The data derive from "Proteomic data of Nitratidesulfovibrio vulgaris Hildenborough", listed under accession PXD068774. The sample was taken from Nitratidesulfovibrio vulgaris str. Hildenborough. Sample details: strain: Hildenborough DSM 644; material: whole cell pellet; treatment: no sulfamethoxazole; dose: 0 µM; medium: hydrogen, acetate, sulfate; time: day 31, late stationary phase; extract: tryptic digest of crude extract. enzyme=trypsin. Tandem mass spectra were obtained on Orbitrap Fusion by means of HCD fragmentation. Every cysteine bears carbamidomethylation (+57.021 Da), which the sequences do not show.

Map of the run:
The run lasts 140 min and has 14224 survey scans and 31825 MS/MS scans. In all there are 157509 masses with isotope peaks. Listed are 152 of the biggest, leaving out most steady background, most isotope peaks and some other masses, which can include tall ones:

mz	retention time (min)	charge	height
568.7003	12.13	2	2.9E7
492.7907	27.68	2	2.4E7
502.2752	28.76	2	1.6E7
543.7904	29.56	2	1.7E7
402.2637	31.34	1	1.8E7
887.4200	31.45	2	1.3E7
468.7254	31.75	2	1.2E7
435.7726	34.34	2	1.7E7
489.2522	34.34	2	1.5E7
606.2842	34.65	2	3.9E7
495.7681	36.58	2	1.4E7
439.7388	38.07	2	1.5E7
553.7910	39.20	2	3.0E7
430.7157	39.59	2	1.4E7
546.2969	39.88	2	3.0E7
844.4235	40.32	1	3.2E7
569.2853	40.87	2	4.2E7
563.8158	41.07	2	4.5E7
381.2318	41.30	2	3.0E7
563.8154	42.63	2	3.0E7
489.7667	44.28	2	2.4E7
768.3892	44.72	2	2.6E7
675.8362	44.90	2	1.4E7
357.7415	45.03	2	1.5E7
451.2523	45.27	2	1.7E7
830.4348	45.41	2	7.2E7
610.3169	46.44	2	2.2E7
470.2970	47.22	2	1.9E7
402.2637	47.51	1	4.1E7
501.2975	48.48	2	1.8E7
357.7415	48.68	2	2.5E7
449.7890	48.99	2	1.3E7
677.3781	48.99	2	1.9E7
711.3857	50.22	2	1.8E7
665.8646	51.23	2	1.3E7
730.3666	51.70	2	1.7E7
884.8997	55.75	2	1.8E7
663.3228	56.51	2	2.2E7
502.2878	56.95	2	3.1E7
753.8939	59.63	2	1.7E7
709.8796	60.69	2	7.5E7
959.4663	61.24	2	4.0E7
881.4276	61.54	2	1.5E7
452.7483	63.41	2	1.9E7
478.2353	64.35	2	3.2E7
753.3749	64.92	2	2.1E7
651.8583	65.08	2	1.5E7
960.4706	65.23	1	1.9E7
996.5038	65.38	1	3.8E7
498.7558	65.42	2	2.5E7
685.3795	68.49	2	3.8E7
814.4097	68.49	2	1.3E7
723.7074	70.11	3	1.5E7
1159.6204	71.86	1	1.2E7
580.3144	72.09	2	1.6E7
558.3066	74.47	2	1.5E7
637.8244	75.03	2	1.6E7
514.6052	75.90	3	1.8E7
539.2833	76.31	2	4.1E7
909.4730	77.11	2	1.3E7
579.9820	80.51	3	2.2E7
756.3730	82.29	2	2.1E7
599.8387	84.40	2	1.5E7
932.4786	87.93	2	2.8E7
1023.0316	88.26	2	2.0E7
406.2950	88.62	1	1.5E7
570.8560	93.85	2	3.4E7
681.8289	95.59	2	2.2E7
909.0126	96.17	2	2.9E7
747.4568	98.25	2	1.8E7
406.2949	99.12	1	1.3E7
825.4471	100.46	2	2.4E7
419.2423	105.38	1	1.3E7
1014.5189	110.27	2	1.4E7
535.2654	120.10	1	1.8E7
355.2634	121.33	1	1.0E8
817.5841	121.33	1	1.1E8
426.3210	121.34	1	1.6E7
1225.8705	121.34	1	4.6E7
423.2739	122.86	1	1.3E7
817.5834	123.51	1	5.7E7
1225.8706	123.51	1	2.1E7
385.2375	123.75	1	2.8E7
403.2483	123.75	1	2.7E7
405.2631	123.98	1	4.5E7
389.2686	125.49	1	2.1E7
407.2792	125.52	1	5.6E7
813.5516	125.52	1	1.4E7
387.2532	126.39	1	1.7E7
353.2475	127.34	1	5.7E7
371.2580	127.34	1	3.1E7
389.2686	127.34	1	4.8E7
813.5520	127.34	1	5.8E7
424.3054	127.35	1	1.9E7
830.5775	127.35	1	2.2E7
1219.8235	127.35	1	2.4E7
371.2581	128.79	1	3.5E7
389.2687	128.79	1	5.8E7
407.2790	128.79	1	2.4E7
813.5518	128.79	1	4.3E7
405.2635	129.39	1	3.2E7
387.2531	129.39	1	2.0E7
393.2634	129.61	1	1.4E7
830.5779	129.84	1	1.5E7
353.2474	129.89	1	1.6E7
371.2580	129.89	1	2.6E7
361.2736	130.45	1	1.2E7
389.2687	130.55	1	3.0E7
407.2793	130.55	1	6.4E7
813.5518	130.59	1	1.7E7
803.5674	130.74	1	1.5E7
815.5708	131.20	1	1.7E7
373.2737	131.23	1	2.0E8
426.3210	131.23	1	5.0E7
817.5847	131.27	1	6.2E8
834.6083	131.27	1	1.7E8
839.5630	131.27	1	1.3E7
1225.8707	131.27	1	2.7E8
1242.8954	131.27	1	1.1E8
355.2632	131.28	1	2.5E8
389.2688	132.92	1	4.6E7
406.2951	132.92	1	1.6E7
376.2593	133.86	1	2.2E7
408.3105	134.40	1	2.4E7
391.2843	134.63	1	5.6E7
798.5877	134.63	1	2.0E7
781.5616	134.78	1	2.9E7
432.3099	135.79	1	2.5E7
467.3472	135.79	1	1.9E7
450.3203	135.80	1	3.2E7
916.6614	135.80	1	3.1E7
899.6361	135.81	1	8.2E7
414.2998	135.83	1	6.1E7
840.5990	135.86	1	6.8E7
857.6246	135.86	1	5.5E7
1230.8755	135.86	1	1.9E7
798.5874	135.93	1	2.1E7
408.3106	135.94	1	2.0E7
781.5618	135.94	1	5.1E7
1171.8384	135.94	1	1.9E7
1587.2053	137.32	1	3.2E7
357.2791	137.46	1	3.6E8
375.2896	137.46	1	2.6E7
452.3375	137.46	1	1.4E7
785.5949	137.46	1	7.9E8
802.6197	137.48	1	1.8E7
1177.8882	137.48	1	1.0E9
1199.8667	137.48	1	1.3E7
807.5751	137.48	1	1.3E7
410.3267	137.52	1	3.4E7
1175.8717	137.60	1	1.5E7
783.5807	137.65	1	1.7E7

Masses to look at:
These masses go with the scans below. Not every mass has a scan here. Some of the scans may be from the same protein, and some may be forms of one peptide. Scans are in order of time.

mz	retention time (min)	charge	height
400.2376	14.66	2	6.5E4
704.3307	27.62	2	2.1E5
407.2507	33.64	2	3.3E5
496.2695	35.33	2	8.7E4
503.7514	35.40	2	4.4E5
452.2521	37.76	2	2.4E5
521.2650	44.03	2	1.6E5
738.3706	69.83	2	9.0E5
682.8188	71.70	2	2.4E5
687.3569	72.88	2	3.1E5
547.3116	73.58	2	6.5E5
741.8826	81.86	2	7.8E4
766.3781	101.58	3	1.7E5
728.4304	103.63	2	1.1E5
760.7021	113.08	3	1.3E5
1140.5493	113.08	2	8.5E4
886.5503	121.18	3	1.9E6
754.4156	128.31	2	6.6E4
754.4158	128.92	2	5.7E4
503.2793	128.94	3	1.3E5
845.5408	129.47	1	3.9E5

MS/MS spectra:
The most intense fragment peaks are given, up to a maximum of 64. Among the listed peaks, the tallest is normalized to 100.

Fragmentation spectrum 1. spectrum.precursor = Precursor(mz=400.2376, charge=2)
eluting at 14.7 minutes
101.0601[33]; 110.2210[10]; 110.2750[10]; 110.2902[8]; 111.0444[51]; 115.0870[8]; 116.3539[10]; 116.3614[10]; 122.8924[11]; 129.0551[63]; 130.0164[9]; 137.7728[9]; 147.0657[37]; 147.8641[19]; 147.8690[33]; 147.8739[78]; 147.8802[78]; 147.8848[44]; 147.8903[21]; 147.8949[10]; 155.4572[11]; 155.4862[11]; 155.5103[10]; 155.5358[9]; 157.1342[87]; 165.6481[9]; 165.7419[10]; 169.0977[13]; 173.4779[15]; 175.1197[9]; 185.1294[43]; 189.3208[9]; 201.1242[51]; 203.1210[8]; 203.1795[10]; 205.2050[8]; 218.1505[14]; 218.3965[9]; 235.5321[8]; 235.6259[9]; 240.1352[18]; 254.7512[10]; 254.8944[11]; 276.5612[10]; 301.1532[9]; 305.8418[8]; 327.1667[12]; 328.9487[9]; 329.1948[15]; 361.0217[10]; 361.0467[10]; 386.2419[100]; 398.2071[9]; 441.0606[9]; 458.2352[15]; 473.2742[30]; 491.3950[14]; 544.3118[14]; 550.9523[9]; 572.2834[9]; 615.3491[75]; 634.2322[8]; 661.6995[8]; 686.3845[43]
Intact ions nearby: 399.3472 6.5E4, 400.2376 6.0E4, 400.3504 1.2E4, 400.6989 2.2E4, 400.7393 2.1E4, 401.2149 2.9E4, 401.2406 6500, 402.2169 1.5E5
Peptide candidates:
  LAAASPAAK (99%)
From: Gamma-glutamyl phosphate reductase (proA, Q72AN9)
Peak annotations: [(157.1342, "a2"), (185.1294, "b2"), (201.1242, "y2-NH3"), (218.1505, "y2"), (240.1352, "int PAA"), (301.1532, "int AAAS"), (327.1667, "int AASP"), (386.2419, "y4"), (473.2742, "y5"), (544.3118, "y6"), (615.3491, "y7"), (686.3845, "y8")]

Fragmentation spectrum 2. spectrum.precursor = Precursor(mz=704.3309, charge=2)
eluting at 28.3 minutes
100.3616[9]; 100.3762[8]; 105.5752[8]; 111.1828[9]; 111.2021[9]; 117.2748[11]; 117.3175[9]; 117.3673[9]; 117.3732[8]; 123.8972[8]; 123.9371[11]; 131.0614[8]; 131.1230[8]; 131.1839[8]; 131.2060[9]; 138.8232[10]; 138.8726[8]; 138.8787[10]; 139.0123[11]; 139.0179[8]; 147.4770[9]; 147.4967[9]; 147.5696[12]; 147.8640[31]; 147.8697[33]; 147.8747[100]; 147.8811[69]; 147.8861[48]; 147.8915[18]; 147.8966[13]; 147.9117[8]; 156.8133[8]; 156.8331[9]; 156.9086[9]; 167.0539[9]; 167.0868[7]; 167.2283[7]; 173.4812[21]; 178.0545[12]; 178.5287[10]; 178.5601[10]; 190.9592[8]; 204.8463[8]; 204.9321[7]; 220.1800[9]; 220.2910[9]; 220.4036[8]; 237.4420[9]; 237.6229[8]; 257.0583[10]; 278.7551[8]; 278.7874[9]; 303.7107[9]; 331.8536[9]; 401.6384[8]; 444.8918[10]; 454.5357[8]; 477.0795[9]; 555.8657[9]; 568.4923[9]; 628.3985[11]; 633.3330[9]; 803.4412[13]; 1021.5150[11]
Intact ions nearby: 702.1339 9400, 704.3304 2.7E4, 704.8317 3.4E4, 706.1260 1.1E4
Peptide candidates:
  EADASMVAVNASSR (60%)
From: Gamma-glutamyl phosphate reductase (proA, Q72AN9), if the peptide is right
Peak annotations: [(633.3330, "y6"), (803.4412, "y8"), (1021.5150, "y10")]

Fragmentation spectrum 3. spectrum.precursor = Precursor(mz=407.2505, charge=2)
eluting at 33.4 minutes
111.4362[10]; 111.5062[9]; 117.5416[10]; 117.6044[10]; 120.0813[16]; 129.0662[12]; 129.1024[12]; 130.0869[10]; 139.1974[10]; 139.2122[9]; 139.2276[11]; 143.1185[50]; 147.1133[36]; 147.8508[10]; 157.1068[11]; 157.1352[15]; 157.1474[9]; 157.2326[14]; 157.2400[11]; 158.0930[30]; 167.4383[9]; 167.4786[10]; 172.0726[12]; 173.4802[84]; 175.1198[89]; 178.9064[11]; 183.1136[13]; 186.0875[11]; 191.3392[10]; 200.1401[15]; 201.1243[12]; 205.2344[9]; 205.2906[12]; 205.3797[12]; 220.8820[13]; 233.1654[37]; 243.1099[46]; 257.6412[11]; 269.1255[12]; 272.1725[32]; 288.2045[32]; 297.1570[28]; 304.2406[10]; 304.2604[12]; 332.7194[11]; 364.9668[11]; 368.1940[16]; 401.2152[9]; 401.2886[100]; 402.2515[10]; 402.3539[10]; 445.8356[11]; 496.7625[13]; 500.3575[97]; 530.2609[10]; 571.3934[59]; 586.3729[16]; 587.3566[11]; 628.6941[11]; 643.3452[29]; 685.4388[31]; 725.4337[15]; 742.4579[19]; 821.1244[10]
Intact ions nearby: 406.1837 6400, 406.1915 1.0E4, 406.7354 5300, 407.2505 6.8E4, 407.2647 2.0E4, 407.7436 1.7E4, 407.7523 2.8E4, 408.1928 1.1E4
Peptide candidates:
  AGNAVILR (99%)
From: Gamma-glutamyl phosphate reductase (proA, Q72AN9)
Peak annotations: [(129.0662, "b2"), (158.0930, "y1-NH3"), (175.1198, "y1"), (243.1099, "b3"), (288.2045, "y2"), (401.2886, "y3"), (500.3575, "y4"), (571.3934, "y5"), (685.4388, "y6"), (725.4337, "y7-NH3"), (742.4579, "y7")]

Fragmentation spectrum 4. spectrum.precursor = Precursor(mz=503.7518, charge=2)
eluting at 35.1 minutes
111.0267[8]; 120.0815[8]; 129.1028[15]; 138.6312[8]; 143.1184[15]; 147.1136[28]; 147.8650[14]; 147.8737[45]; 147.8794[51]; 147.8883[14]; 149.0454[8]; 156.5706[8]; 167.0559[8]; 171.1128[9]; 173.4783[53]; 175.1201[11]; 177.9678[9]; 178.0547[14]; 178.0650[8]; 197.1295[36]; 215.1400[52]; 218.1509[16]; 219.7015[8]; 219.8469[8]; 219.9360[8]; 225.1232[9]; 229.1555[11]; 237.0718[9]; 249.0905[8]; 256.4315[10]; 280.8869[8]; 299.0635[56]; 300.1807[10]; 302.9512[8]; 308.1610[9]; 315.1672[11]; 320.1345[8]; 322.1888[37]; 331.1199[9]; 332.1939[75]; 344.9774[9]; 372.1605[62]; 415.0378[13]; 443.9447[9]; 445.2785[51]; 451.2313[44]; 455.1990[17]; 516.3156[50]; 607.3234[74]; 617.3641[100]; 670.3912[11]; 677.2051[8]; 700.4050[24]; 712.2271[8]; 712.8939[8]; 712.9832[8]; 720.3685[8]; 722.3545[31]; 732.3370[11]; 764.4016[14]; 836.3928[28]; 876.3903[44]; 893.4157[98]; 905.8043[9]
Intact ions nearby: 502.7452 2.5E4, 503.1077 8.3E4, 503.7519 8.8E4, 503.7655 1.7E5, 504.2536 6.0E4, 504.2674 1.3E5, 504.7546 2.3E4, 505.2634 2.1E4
Peptide candidates:
  LGNDGVEFR (99%)
From: Gamma-glutamyl phosphate reductase (proA, Q72AN9)
Peak annotations: [(120.0815, "F immonium"), (143.1184, "a2"), (171.1128, "b2"), (175.1201, "y1"), (322.1888, "y2"), (451.2313, "y3"), (607.3234, "y5"), (722.3545, "y6"), (836.3928, "y7"), (876.3903, "y8-NH3"), (893.4157, "y8")]
Likely also present: ELM[Oxidation]TAINAK [z=2] - y1 147.1136, y2 218.1509, y3 332.1939, y4 445.2785, y5 516.3156, y6 617.3641, y7 764.4016

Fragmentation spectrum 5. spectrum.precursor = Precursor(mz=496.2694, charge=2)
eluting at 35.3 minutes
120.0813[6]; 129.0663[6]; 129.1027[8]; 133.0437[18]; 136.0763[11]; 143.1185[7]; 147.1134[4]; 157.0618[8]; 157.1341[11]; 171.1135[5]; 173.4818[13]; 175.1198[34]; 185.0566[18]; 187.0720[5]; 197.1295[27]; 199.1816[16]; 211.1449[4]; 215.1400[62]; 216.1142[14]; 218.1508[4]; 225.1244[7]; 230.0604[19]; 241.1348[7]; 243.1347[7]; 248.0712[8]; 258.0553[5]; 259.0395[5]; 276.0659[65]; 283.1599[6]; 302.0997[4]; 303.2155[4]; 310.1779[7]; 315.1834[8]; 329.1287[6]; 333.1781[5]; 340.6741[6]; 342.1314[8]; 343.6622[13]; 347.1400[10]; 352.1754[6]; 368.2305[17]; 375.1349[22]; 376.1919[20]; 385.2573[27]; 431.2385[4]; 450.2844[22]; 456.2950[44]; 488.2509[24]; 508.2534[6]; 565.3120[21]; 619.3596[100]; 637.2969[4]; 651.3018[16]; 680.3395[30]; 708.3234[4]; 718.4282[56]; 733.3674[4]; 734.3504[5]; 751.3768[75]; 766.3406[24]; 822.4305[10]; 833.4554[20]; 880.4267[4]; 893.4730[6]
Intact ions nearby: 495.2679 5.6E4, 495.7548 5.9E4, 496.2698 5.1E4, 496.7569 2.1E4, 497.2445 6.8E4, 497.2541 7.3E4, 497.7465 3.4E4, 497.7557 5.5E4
Peptide candidates:
  VASGFVNAAR (90%)
From: Radical SAM domain protein (DVU_3018, Q726T8)
Peak annotations: [(120.0813, "F immonium"), (143.1185, "a2"), (171.1135, "b2"), (175.1198, "y1"), (431.2385, "y4")]
Likely also present: CDVYAPIR [z=2] - b2 276.0659, b3 375.1349, y3 385.2573, y4 456.2950, y5 619.3596, y6 718.4282, y7 833.4554

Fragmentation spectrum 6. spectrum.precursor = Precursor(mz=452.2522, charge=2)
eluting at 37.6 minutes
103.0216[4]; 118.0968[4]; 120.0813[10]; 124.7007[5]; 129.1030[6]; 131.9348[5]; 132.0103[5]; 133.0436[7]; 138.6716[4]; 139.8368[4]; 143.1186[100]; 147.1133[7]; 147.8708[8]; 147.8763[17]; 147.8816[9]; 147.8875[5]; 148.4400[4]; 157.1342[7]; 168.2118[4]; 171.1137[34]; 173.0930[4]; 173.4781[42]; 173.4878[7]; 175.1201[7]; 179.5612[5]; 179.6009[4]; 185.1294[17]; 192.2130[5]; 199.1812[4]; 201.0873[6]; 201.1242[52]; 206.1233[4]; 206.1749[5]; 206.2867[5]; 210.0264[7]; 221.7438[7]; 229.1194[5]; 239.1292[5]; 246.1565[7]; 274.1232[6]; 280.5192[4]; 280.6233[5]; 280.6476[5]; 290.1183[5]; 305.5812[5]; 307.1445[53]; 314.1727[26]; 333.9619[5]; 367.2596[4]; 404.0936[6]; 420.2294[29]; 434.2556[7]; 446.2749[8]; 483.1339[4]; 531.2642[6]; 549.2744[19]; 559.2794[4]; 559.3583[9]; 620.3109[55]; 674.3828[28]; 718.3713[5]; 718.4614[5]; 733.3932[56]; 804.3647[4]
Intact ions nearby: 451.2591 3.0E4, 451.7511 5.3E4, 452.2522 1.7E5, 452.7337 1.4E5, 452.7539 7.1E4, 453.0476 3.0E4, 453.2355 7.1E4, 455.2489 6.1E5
Peptide candidates:
  AVIAELCK (99%)
From: Gamma-glutamyl phosphate reductase (proA, Q72AN9)
Peak annotations: [(129.1030, "y1-H2O"), (133.0436, "C(cam) immonium"), (143.1186, "a2"), (147.1133, "y1"), (157.1342, "int IA-CO"), (171.1137, "b2"), (173.0930, "int AE-CO"), (185.1294, "int IA"), (201.0873, "int AE"), (274.1232, "int LC"), (290.1183, "y2-NH3"), (307.1445, "y2"), (314.1727, "int IAE"), (420.2294, "y3"), (531.2642, "y4-H2O"), (549.2744, "y4"), (620.3109, "y5"), (733.3932, "y6")]

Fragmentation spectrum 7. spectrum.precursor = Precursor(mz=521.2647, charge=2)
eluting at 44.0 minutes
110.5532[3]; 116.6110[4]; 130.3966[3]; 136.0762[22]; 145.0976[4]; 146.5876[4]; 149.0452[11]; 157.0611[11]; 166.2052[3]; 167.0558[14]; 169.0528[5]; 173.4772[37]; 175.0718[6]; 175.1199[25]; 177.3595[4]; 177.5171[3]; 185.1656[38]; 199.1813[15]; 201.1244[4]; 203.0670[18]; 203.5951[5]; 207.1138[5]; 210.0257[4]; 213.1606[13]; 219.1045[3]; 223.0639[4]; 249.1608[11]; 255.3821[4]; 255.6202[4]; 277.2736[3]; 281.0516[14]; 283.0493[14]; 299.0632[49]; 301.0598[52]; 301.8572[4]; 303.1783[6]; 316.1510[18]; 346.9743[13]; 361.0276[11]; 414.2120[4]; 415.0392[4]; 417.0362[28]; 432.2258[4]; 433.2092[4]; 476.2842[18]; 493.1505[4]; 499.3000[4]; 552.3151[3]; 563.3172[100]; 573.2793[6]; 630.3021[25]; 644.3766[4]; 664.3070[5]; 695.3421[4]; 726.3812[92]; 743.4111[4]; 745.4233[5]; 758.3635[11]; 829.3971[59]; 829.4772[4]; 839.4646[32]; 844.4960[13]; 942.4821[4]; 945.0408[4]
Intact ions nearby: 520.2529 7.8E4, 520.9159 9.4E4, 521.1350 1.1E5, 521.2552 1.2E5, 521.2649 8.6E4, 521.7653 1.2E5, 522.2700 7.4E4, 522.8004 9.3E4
Peptide candidates:
  SDLYSSLTR (99%)
From: Radical SAM domain protein (DVU_3018, Q726T8)
Peak annotations: [(136.0762, "Y immonium"), (175.0718, "a2"), (175.1199, "y1"), (203.0670, "b2"), (316.1510, "b3"), (476.2842, "y4"), (563.3172, "y5"), (726.3812, "y6"), (839.4646, "y7")]

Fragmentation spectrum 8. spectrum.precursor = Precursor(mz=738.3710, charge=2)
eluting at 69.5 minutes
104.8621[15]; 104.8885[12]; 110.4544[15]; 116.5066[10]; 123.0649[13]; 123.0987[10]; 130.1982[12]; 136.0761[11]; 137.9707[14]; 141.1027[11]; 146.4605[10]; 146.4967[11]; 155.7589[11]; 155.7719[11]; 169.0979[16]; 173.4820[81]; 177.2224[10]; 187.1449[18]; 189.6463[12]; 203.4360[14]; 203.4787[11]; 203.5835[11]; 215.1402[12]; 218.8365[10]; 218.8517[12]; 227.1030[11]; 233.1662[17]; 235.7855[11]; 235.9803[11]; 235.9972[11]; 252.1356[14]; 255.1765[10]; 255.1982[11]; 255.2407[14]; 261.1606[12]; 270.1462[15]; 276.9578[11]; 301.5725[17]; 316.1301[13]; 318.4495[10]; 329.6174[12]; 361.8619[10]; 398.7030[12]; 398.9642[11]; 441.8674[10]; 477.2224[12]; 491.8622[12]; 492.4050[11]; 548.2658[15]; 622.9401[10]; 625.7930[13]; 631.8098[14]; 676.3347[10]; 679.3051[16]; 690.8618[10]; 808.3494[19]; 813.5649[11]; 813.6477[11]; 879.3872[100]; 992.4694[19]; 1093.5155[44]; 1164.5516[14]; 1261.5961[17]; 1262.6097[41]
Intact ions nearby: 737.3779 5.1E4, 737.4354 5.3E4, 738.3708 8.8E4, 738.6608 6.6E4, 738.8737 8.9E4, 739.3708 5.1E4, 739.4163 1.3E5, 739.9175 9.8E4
Peptide candidates:
  LTPATIAEMAAACR (99%)
From: Gamma-glutamyl phosphate reductase (proA, Q72AN9)
Peak annotations: [(187.1449, "a2"), (215.1402, "b2"), (252.1356, "int TPA-H2O"), (270.1462, "int TPA"), (477.2224, "y4"), (548.2658, "y5"), (679.3051, "y6"), (808.3494, "y7"), (879.3872, "y8"), (992.4694, "y9"), (1093.5155, "y10"), (1164.5516, "y11"), (1261.5961, "y12")]

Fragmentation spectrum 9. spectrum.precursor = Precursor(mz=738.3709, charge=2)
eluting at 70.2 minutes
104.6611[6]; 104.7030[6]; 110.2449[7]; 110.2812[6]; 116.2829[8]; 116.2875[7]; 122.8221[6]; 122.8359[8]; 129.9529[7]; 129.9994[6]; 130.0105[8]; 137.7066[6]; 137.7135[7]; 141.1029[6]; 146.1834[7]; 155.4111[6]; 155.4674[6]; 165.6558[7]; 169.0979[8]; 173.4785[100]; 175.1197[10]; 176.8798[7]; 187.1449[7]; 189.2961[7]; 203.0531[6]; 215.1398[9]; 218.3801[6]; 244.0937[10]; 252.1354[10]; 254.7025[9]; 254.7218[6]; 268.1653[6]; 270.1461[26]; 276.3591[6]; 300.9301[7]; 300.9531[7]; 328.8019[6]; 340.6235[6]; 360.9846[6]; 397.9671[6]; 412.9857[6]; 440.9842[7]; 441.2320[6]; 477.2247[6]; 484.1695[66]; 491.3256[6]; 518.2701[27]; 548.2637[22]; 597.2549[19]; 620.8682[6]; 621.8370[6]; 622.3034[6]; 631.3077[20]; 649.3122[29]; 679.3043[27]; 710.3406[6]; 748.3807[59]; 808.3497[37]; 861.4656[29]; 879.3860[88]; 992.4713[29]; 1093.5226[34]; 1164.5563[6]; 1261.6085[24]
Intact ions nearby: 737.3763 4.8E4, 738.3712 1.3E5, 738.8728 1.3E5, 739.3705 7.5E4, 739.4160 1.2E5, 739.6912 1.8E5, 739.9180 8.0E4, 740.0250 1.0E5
Same precursor as scan 8. The peaks in common include scan 8's y5, y6, y7, y8, y9, y10, y11 and y12.
Peptide candidates:
  LTPATIAEMAAACR (99%)
From: Gamma-glutamyl phosphate reductase (proA, Q72AN9)
Peak annotations: [(175.1197, "y1"), (187.1449, "a2"), (215.1398, "b2"), (252.1354, "int TPA-H2O"), (270.1461, "int TPA"), (477.2247, "y4"), (548.2637, "y5"), (622.3034, "y12-H2O²⁺"), (631.3077, "y12²⁺"), (679.3043, "y6"), (808.3497, "y7"), (879.3860, "y8"), (992.4713, "y9"), (1093.5226, "y10"), (1164.5563, "y11"), (1261.6085, "y12")]

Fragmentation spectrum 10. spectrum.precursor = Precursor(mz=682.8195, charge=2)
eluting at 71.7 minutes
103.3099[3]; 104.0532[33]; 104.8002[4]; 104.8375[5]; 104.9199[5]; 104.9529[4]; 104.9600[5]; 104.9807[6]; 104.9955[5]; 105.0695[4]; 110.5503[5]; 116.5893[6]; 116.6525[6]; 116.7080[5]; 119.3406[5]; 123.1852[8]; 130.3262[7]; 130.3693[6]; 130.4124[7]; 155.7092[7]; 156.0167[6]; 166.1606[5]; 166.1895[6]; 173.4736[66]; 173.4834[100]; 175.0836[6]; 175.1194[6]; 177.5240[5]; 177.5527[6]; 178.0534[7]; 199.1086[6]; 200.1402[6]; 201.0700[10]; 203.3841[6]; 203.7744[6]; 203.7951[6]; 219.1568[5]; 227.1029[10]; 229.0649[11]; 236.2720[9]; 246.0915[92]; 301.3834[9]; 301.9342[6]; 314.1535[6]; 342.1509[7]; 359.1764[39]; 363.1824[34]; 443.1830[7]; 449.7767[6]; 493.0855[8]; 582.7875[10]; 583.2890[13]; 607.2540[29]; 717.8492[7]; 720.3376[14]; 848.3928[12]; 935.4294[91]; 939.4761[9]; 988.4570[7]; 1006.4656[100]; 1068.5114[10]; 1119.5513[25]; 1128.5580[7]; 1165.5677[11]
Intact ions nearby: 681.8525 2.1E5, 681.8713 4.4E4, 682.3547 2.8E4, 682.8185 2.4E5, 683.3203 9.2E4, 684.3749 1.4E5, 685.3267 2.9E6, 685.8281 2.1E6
Peptide candidates:
  MNIASQIEDMGR (99%)
From: Gamma-glutamyl phosphate reductase (proA, Q72AN9)
Peak annotations: [(104.0532, "M immonium"), (175.1194, "y1"), (229.0649, "b2-NH3"), (246.0915, "b2"), (342.1509, "b3-NH3"), (359.1764, "b3"), (363.1824, "y3"), (607.2540, "y5"), (720.3376, "y6"), (848.3928, "y7"), (935.4294, "y8"), (988.4570, "y9-H2O"), (1006.4656, "y9"), (1119.5513, "y10")]

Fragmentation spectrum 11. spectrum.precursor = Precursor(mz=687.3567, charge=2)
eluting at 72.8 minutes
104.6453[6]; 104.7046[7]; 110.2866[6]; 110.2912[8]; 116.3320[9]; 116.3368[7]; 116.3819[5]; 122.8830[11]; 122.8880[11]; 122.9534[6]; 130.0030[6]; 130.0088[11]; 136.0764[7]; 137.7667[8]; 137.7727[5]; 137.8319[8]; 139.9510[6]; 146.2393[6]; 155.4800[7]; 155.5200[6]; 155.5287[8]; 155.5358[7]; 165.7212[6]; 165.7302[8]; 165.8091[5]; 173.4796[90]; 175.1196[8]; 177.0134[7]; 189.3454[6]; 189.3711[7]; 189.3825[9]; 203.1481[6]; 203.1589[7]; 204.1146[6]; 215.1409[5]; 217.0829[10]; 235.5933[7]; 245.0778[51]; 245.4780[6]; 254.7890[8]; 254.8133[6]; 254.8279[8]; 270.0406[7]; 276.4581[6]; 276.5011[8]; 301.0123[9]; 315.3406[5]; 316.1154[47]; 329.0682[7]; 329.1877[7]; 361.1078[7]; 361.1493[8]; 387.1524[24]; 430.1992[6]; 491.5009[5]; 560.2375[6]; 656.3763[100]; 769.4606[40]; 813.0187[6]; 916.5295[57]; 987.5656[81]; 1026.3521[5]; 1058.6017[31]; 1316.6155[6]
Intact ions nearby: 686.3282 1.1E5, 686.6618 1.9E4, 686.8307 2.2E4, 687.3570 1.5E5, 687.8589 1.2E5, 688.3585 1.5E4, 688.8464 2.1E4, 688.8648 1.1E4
Peptide candidates:
  DEAAAFLPAIAER (99%)
From: Gamma-glutamyl phosphate reductase (proA, Q72AN9)
Peak annotations: [(175.1196, "y1"), (217.0829, "a2"), (245.0778, "b2"), (316.1154, "b3"), (387.1524, "b4"), (656.3763, "y6"), (769.4606, "y7"), (916.5295, "y8"), (987.5656, "y9"), (1058.6017, "y10")]

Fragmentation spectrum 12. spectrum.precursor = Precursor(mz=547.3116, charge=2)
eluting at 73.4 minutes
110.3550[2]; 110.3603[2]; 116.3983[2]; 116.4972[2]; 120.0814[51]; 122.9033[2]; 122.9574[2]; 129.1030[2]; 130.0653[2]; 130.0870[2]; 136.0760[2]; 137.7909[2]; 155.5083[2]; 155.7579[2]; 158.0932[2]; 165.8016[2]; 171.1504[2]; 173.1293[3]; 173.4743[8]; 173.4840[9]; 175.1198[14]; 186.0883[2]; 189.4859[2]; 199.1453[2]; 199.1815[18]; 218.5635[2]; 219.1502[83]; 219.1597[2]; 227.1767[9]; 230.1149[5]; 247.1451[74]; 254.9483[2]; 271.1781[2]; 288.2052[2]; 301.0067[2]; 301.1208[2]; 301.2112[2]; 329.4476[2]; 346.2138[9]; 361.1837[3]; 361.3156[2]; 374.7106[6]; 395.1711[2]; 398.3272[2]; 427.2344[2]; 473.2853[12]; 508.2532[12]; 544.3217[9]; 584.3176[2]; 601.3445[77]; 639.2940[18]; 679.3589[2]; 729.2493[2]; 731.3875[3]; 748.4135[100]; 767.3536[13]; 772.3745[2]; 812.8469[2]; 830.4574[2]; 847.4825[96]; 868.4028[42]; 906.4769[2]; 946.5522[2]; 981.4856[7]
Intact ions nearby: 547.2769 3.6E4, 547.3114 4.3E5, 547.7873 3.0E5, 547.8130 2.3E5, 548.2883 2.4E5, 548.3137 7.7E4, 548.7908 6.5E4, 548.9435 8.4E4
Peptide candidates:
  FVVFGAGQIR (99%)
From: Gamma-glutamyl phosphate reductase (proA, Q72AN9)
Peak annotations: [(120.0814, "F immonium"), (158.0932, "y1-NH3"), (171.1504, "int VV-CO"), (175.1198, "y1"), (186.0883, "int GQ"), (199.1453, "int VV"), (219.1502, "a2"), (247.1451, "b2"), (271.1781, "y2-NH3"), (288.2052, "y2"), (346.2138, "b3"), (374.7106, "y7²⁺"), (473.2853, "y4"), (544.3217, "y5"), (584.3176, "y6-NH3"), (601.3445, "y6"), (731.3875, "y7-NH3"), (748.4135, "y7"), (830.4574, "y8-NH3"), (847.4825, "y8"), (946.5522, "y9")]
Likely also present: LLTQMFGER [z=2] - b2 227.1767, y3 361.1837, y4 508.2532, y5 639.2940, y6 767.3536, y7 868.4028, y8 981.4856

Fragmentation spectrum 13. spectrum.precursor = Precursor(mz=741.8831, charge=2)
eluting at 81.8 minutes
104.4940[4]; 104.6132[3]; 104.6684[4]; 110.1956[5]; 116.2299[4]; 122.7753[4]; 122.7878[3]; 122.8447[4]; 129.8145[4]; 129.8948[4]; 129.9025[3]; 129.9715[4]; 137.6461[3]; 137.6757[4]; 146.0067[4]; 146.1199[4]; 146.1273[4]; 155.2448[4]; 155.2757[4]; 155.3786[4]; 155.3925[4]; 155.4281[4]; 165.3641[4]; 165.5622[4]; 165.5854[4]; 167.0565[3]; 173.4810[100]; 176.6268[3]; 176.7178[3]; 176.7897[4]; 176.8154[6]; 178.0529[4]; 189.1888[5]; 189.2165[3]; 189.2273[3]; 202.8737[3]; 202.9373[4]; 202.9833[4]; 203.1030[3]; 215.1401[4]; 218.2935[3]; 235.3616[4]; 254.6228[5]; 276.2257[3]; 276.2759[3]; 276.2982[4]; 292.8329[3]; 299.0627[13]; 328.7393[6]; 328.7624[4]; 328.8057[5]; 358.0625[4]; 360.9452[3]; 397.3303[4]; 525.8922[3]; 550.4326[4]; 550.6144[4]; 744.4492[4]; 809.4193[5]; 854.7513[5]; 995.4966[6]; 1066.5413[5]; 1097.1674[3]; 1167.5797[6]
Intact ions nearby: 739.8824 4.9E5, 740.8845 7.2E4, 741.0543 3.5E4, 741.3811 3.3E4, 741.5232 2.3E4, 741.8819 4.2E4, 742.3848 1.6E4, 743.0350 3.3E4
Peptide candidates:
  TTLTAWTADYLAR (90%)
From: Carbon monoxide dehydrogenase accessory protein CooC, putative (DVU_2099, Q72A98)
Peak annotations: [(203.1030, "b2"), (809.4193, "y7"), (995.4966, "y8"), (1066.5413, "y9"), (1167.5797, "y10")]

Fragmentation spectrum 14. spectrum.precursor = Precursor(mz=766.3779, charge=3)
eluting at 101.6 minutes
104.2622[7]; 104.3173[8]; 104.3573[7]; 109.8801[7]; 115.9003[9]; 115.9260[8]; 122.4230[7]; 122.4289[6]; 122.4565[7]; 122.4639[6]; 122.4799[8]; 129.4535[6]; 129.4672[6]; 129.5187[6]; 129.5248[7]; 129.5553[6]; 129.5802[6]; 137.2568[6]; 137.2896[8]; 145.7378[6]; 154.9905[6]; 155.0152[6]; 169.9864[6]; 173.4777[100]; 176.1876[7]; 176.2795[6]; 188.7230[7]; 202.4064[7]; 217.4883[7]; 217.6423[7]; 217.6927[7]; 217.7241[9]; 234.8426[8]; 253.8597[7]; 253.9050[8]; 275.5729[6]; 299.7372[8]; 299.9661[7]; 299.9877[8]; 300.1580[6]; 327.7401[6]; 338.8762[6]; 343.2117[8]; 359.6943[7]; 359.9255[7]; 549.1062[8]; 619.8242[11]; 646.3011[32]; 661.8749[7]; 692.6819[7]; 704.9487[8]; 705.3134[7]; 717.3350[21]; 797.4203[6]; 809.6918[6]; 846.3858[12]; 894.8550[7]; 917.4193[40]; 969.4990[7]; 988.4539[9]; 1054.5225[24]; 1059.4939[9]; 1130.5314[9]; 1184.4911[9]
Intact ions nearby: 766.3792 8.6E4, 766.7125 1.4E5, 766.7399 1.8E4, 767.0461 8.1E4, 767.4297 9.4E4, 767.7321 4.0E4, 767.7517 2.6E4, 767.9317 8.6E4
Peptide candidates:
  QDAILAANAADLAAAAEAGMDAPR (90%)
From: Gamma-glutamyl phosphate reductase (proA, Q72AN9)
Peak annotations: [(300.1580, "int DAI"), (343.2117, "y3"), (646.3011, "y6"), (717.3350, "y7"), (797.4203, "b8"), (846.3858, "y8"), (917.4193, "y9"), (988.4539, "y10"), (1054.5225, "b11"), (1059.4939, "y11"), (1130.5314, "y12")]

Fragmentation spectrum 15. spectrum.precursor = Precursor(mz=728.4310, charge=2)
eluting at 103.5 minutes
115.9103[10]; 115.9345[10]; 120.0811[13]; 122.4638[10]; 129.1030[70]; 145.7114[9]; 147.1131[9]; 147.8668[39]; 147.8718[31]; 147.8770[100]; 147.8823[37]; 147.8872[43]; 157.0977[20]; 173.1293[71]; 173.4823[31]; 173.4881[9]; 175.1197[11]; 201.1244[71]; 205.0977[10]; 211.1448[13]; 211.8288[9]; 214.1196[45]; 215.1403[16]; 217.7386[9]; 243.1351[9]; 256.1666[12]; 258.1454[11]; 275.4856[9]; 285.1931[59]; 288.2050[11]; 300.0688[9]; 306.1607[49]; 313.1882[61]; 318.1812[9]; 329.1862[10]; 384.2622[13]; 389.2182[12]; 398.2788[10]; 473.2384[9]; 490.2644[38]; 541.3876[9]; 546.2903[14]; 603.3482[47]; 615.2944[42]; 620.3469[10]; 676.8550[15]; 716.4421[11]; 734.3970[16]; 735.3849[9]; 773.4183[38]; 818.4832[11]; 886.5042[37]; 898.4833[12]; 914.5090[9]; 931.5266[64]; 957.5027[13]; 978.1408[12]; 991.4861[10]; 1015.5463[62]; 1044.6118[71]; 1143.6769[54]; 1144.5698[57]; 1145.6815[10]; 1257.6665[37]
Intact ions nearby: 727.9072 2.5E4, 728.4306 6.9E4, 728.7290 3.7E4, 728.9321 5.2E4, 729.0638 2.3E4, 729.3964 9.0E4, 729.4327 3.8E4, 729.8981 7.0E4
Peptide candidates:
  GVGVVLNTILTNQK (99%)
From: Radical SAM domain protein (DVU_3018, Q726T8)
Peak annotations: [(129.1030, "a2"), (147.1131, "y1"), (157.0977, "b2"), (214.1196, "b3"), (256.1666, "int VGV"), (258.1454, "y2-NH3"), (285.1931, "a4"), (313.1882, "b4"), (329.1862, "int LNT"), (389.2182, "y3"), (473.2384, "y4-NH3"), (490.2644, "y4"), (603.3482, "y5"), (931.5266, "y8"), (1044.6118, "y9"), (1143.6769, "y10")]
Likely also present: SLLEELNLEELR [z=2] - y1 175.1197, b2 201.1244, y2 288.2050, y4 546.2903, y6 773.4183, y7 886.5042, y8 1015.5463, y10 1257.6665

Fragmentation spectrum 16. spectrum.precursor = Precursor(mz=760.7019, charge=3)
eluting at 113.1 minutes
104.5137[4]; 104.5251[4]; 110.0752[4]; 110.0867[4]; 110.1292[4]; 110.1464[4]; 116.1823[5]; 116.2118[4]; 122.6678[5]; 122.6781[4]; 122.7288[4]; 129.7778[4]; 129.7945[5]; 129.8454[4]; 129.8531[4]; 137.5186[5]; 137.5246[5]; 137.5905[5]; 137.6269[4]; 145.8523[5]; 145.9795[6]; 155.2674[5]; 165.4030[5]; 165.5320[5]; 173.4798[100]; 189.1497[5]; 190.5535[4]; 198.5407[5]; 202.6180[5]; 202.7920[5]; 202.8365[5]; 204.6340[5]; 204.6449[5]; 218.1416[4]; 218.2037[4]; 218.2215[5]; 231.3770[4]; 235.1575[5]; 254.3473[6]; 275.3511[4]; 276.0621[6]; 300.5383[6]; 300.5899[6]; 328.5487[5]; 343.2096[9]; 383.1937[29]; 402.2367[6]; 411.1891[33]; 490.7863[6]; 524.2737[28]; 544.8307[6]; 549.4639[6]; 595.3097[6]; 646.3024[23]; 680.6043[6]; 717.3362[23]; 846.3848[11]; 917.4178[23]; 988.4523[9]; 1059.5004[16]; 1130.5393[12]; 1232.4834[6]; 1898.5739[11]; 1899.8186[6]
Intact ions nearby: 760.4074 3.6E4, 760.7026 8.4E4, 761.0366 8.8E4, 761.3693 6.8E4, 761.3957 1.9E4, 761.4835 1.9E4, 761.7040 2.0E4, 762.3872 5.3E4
Against scan 14, this peptide measures about 17.03 Da lighter. Shared peaks include that scan's y3, y6, y7, y8, y9, y10, y11 and y12.
Peptide candidates:
  [Gln->pyro-Glu]-QDAILAANAADLAAAAEAGMDAPR (90%)
From: Gamma-glutamyl phosphate reductase (proA, Q72AN9)
Peak annotations: [(343.2096, "y3"), (383.1937, "a4"), (411.1891, "b4"), (524.2737, "b5"), (595.3097, "b6"), (646.3024, "y6"), (717.3362, "y7"), (846.3848, "y8"), (917.4178, "y9"), (988.4523, "y10"), (1059.5004, "y11"), (1130.5393, "y12")]

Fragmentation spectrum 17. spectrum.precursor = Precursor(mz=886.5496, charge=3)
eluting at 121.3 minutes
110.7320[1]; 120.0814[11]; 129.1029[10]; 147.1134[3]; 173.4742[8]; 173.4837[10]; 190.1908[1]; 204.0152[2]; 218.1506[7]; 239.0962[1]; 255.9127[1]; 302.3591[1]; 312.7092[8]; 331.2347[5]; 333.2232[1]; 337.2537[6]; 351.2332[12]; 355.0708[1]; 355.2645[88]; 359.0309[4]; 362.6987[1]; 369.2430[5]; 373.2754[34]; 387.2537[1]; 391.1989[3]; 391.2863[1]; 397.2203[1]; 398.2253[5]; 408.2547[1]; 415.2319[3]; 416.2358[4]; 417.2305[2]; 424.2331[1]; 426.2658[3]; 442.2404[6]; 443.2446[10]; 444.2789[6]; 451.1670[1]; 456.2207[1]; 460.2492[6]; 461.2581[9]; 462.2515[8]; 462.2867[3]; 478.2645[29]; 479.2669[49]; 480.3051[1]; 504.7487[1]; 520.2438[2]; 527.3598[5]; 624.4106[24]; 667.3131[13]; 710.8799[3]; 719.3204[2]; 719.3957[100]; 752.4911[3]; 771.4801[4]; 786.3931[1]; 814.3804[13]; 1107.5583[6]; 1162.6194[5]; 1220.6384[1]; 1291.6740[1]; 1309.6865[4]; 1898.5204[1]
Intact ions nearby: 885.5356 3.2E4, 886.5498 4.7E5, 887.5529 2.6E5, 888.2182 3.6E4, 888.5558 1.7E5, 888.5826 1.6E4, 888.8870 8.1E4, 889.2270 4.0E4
Peptide candidates: unassigned

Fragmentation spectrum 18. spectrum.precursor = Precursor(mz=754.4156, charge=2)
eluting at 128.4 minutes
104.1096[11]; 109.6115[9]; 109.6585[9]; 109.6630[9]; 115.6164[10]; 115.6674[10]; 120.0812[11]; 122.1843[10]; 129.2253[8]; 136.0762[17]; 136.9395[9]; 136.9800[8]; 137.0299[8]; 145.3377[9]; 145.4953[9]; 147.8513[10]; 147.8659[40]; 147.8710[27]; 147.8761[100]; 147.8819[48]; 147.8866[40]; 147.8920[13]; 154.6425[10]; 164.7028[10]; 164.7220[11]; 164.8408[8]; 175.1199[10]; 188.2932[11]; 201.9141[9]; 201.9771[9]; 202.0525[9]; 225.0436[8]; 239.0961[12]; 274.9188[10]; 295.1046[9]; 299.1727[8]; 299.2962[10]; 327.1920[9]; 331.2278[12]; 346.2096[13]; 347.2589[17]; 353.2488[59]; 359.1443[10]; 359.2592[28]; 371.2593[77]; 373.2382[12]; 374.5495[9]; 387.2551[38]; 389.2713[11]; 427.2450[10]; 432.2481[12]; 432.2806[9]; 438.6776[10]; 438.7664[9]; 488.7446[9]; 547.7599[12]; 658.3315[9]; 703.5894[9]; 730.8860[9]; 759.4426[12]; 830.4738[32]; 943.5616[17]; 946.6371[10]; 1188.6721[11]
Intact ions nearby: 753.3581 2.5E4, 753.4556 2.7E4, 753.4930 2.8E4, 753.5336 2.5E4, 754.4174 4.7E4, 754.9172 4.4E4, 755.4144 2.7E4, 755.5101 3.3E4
Peptide candidates:
  AGALDHLATLLEQR (90%)
From: Gamma-glutamyl phosphate reductase (proA, Q72AN9)
Peak annotations: [(175.1199, "y1"), (759.4426, "y6"), (830.4738, "y7"), (943.5616, "y8")]

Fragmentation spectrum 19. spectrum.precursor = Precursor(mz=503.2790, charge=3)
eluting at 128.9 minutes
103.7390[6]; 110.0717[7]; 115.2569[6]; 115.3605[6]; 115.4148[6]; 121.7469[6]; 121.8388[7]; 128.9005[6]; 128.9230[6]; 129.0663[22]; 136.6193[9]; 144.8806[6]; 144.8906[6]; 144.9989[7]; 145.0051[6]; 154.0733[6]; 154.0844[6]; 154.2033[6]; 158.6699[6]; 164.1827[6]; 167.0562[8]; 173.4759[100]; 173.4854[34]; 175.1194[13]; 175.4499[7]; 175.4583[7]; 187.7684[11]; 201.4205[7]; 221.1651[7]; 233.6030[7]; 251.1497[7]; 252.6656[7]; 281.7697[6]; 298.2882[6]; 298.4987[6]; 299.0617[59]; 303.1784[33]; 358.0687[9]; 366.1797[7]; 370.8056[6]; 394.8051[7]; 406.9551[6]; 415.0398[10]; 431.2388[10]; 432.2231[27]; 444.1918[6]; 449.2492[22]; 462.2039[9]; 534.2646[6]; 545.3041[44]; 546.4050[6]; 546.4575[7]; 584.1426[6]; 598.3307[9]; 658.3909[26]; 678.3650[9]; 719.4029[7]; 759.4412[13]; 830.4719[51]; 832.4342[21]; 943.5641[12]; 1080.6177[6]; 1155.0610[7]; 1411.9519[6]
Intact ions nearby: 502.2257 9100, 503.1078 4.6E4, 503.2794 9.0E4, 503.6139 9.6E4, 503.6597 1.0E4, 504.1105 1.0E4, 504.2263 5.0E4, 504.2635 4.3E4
Same neutral mass as scan 18, in a different charge state and at about the same time. The peaks in common include that scan's y1, y6, y7 and y8.
Peptide candidates:
  AGALDHLATLLEQR (99%)
From: Gamma-glutamyl phosphate reductase (proA, Q72AN9)
Peak annotations: [(110.0717, "H immonium"), (129.0663, "b2"), (175.1194, "y1"), (303.1784, "y2"), (366.1797, "int LDH"), (432.2231, "y3"), (545.3041, "y4"), (598.3307, "y10²⁺"), (658.3909, "y5"), (678.3650, "b7"), (759.4412, "y6"), (830.4719, "y7"), (832.4342, "b9-H2O"), (943.5641, "y8"), (1080.6177, "y9")]

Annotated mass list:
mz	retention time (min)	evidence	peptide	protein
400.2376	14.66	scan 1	LAAASPAAK	proA
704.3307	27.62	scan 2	EADASMVAVNASSR (uncertain)	proA, if the peptide is right
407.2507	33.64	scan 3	AGNAVILR	proA
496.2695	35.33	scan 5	VASGFVNAAR	Radical SAM domain protein (Q726T8)
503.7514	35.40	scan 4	LGNDGVEFR	proA
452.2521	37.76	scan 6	AVIAELCK	proA
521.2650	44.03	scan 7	SDLYSSLTR	Radical SAM domain protein (Q726T8)
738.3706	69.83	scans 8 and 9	LTPATIAEMAAACR	proA
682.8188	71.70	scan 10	MNIASQIEDMGR	proA
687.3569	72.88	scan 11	DEAAAFLPAIAER	proA
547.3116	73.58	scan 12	FVVFGAGQIR	proA
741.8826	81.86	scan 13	TTLTAWTADYLAR	Carbon monoxide dehydrogenase accessory protein CooC, putative (Q72A98)
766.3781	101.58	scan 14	QDAILAANAADLAAAAEAGMDAPR	proA
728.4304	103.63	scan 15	GVGVVLNTILTNQK	Radical SAM domain protein (Q726T8)
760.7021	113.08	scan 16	[Gln->pyro-Glu]-QDAILAANAADLAAAAEAGMDAPR	proA
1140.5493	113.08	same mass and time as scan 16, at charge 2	[Gln->pyro-Glu]-QDAILAANAADLAAAAEAGMDAPR	proA
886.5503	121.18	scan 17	unknown	-
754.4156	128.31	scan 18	AGALDHLATLLEQR	proA
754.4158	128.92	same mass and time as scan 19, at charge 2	AGALDHLATLLEQR	proA
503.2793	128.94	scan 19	AGALDHLATLLEQR	proA
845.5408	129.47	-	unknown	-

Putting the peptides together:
- Scans 1, 3, 4, 6, 8, 9, 10, 11, 12, 14, 16, 18 and 19: 10 peptides of Gamma-glutamyl phosphate reductase (proA, Q72AN9). These scans cover residues 1-12, 21-67, 73-86, 141-148, 187-194, 269-290 and 409-418 of its 419 residues. Scan 2 may belong here too.
- Scans 5, 7 and 15: 3 peptides of Radical SAM domain protein (DVU_3018, Q726T8). These scans cover residues 65-74, 223-236 and 295-303 of its 377 residues.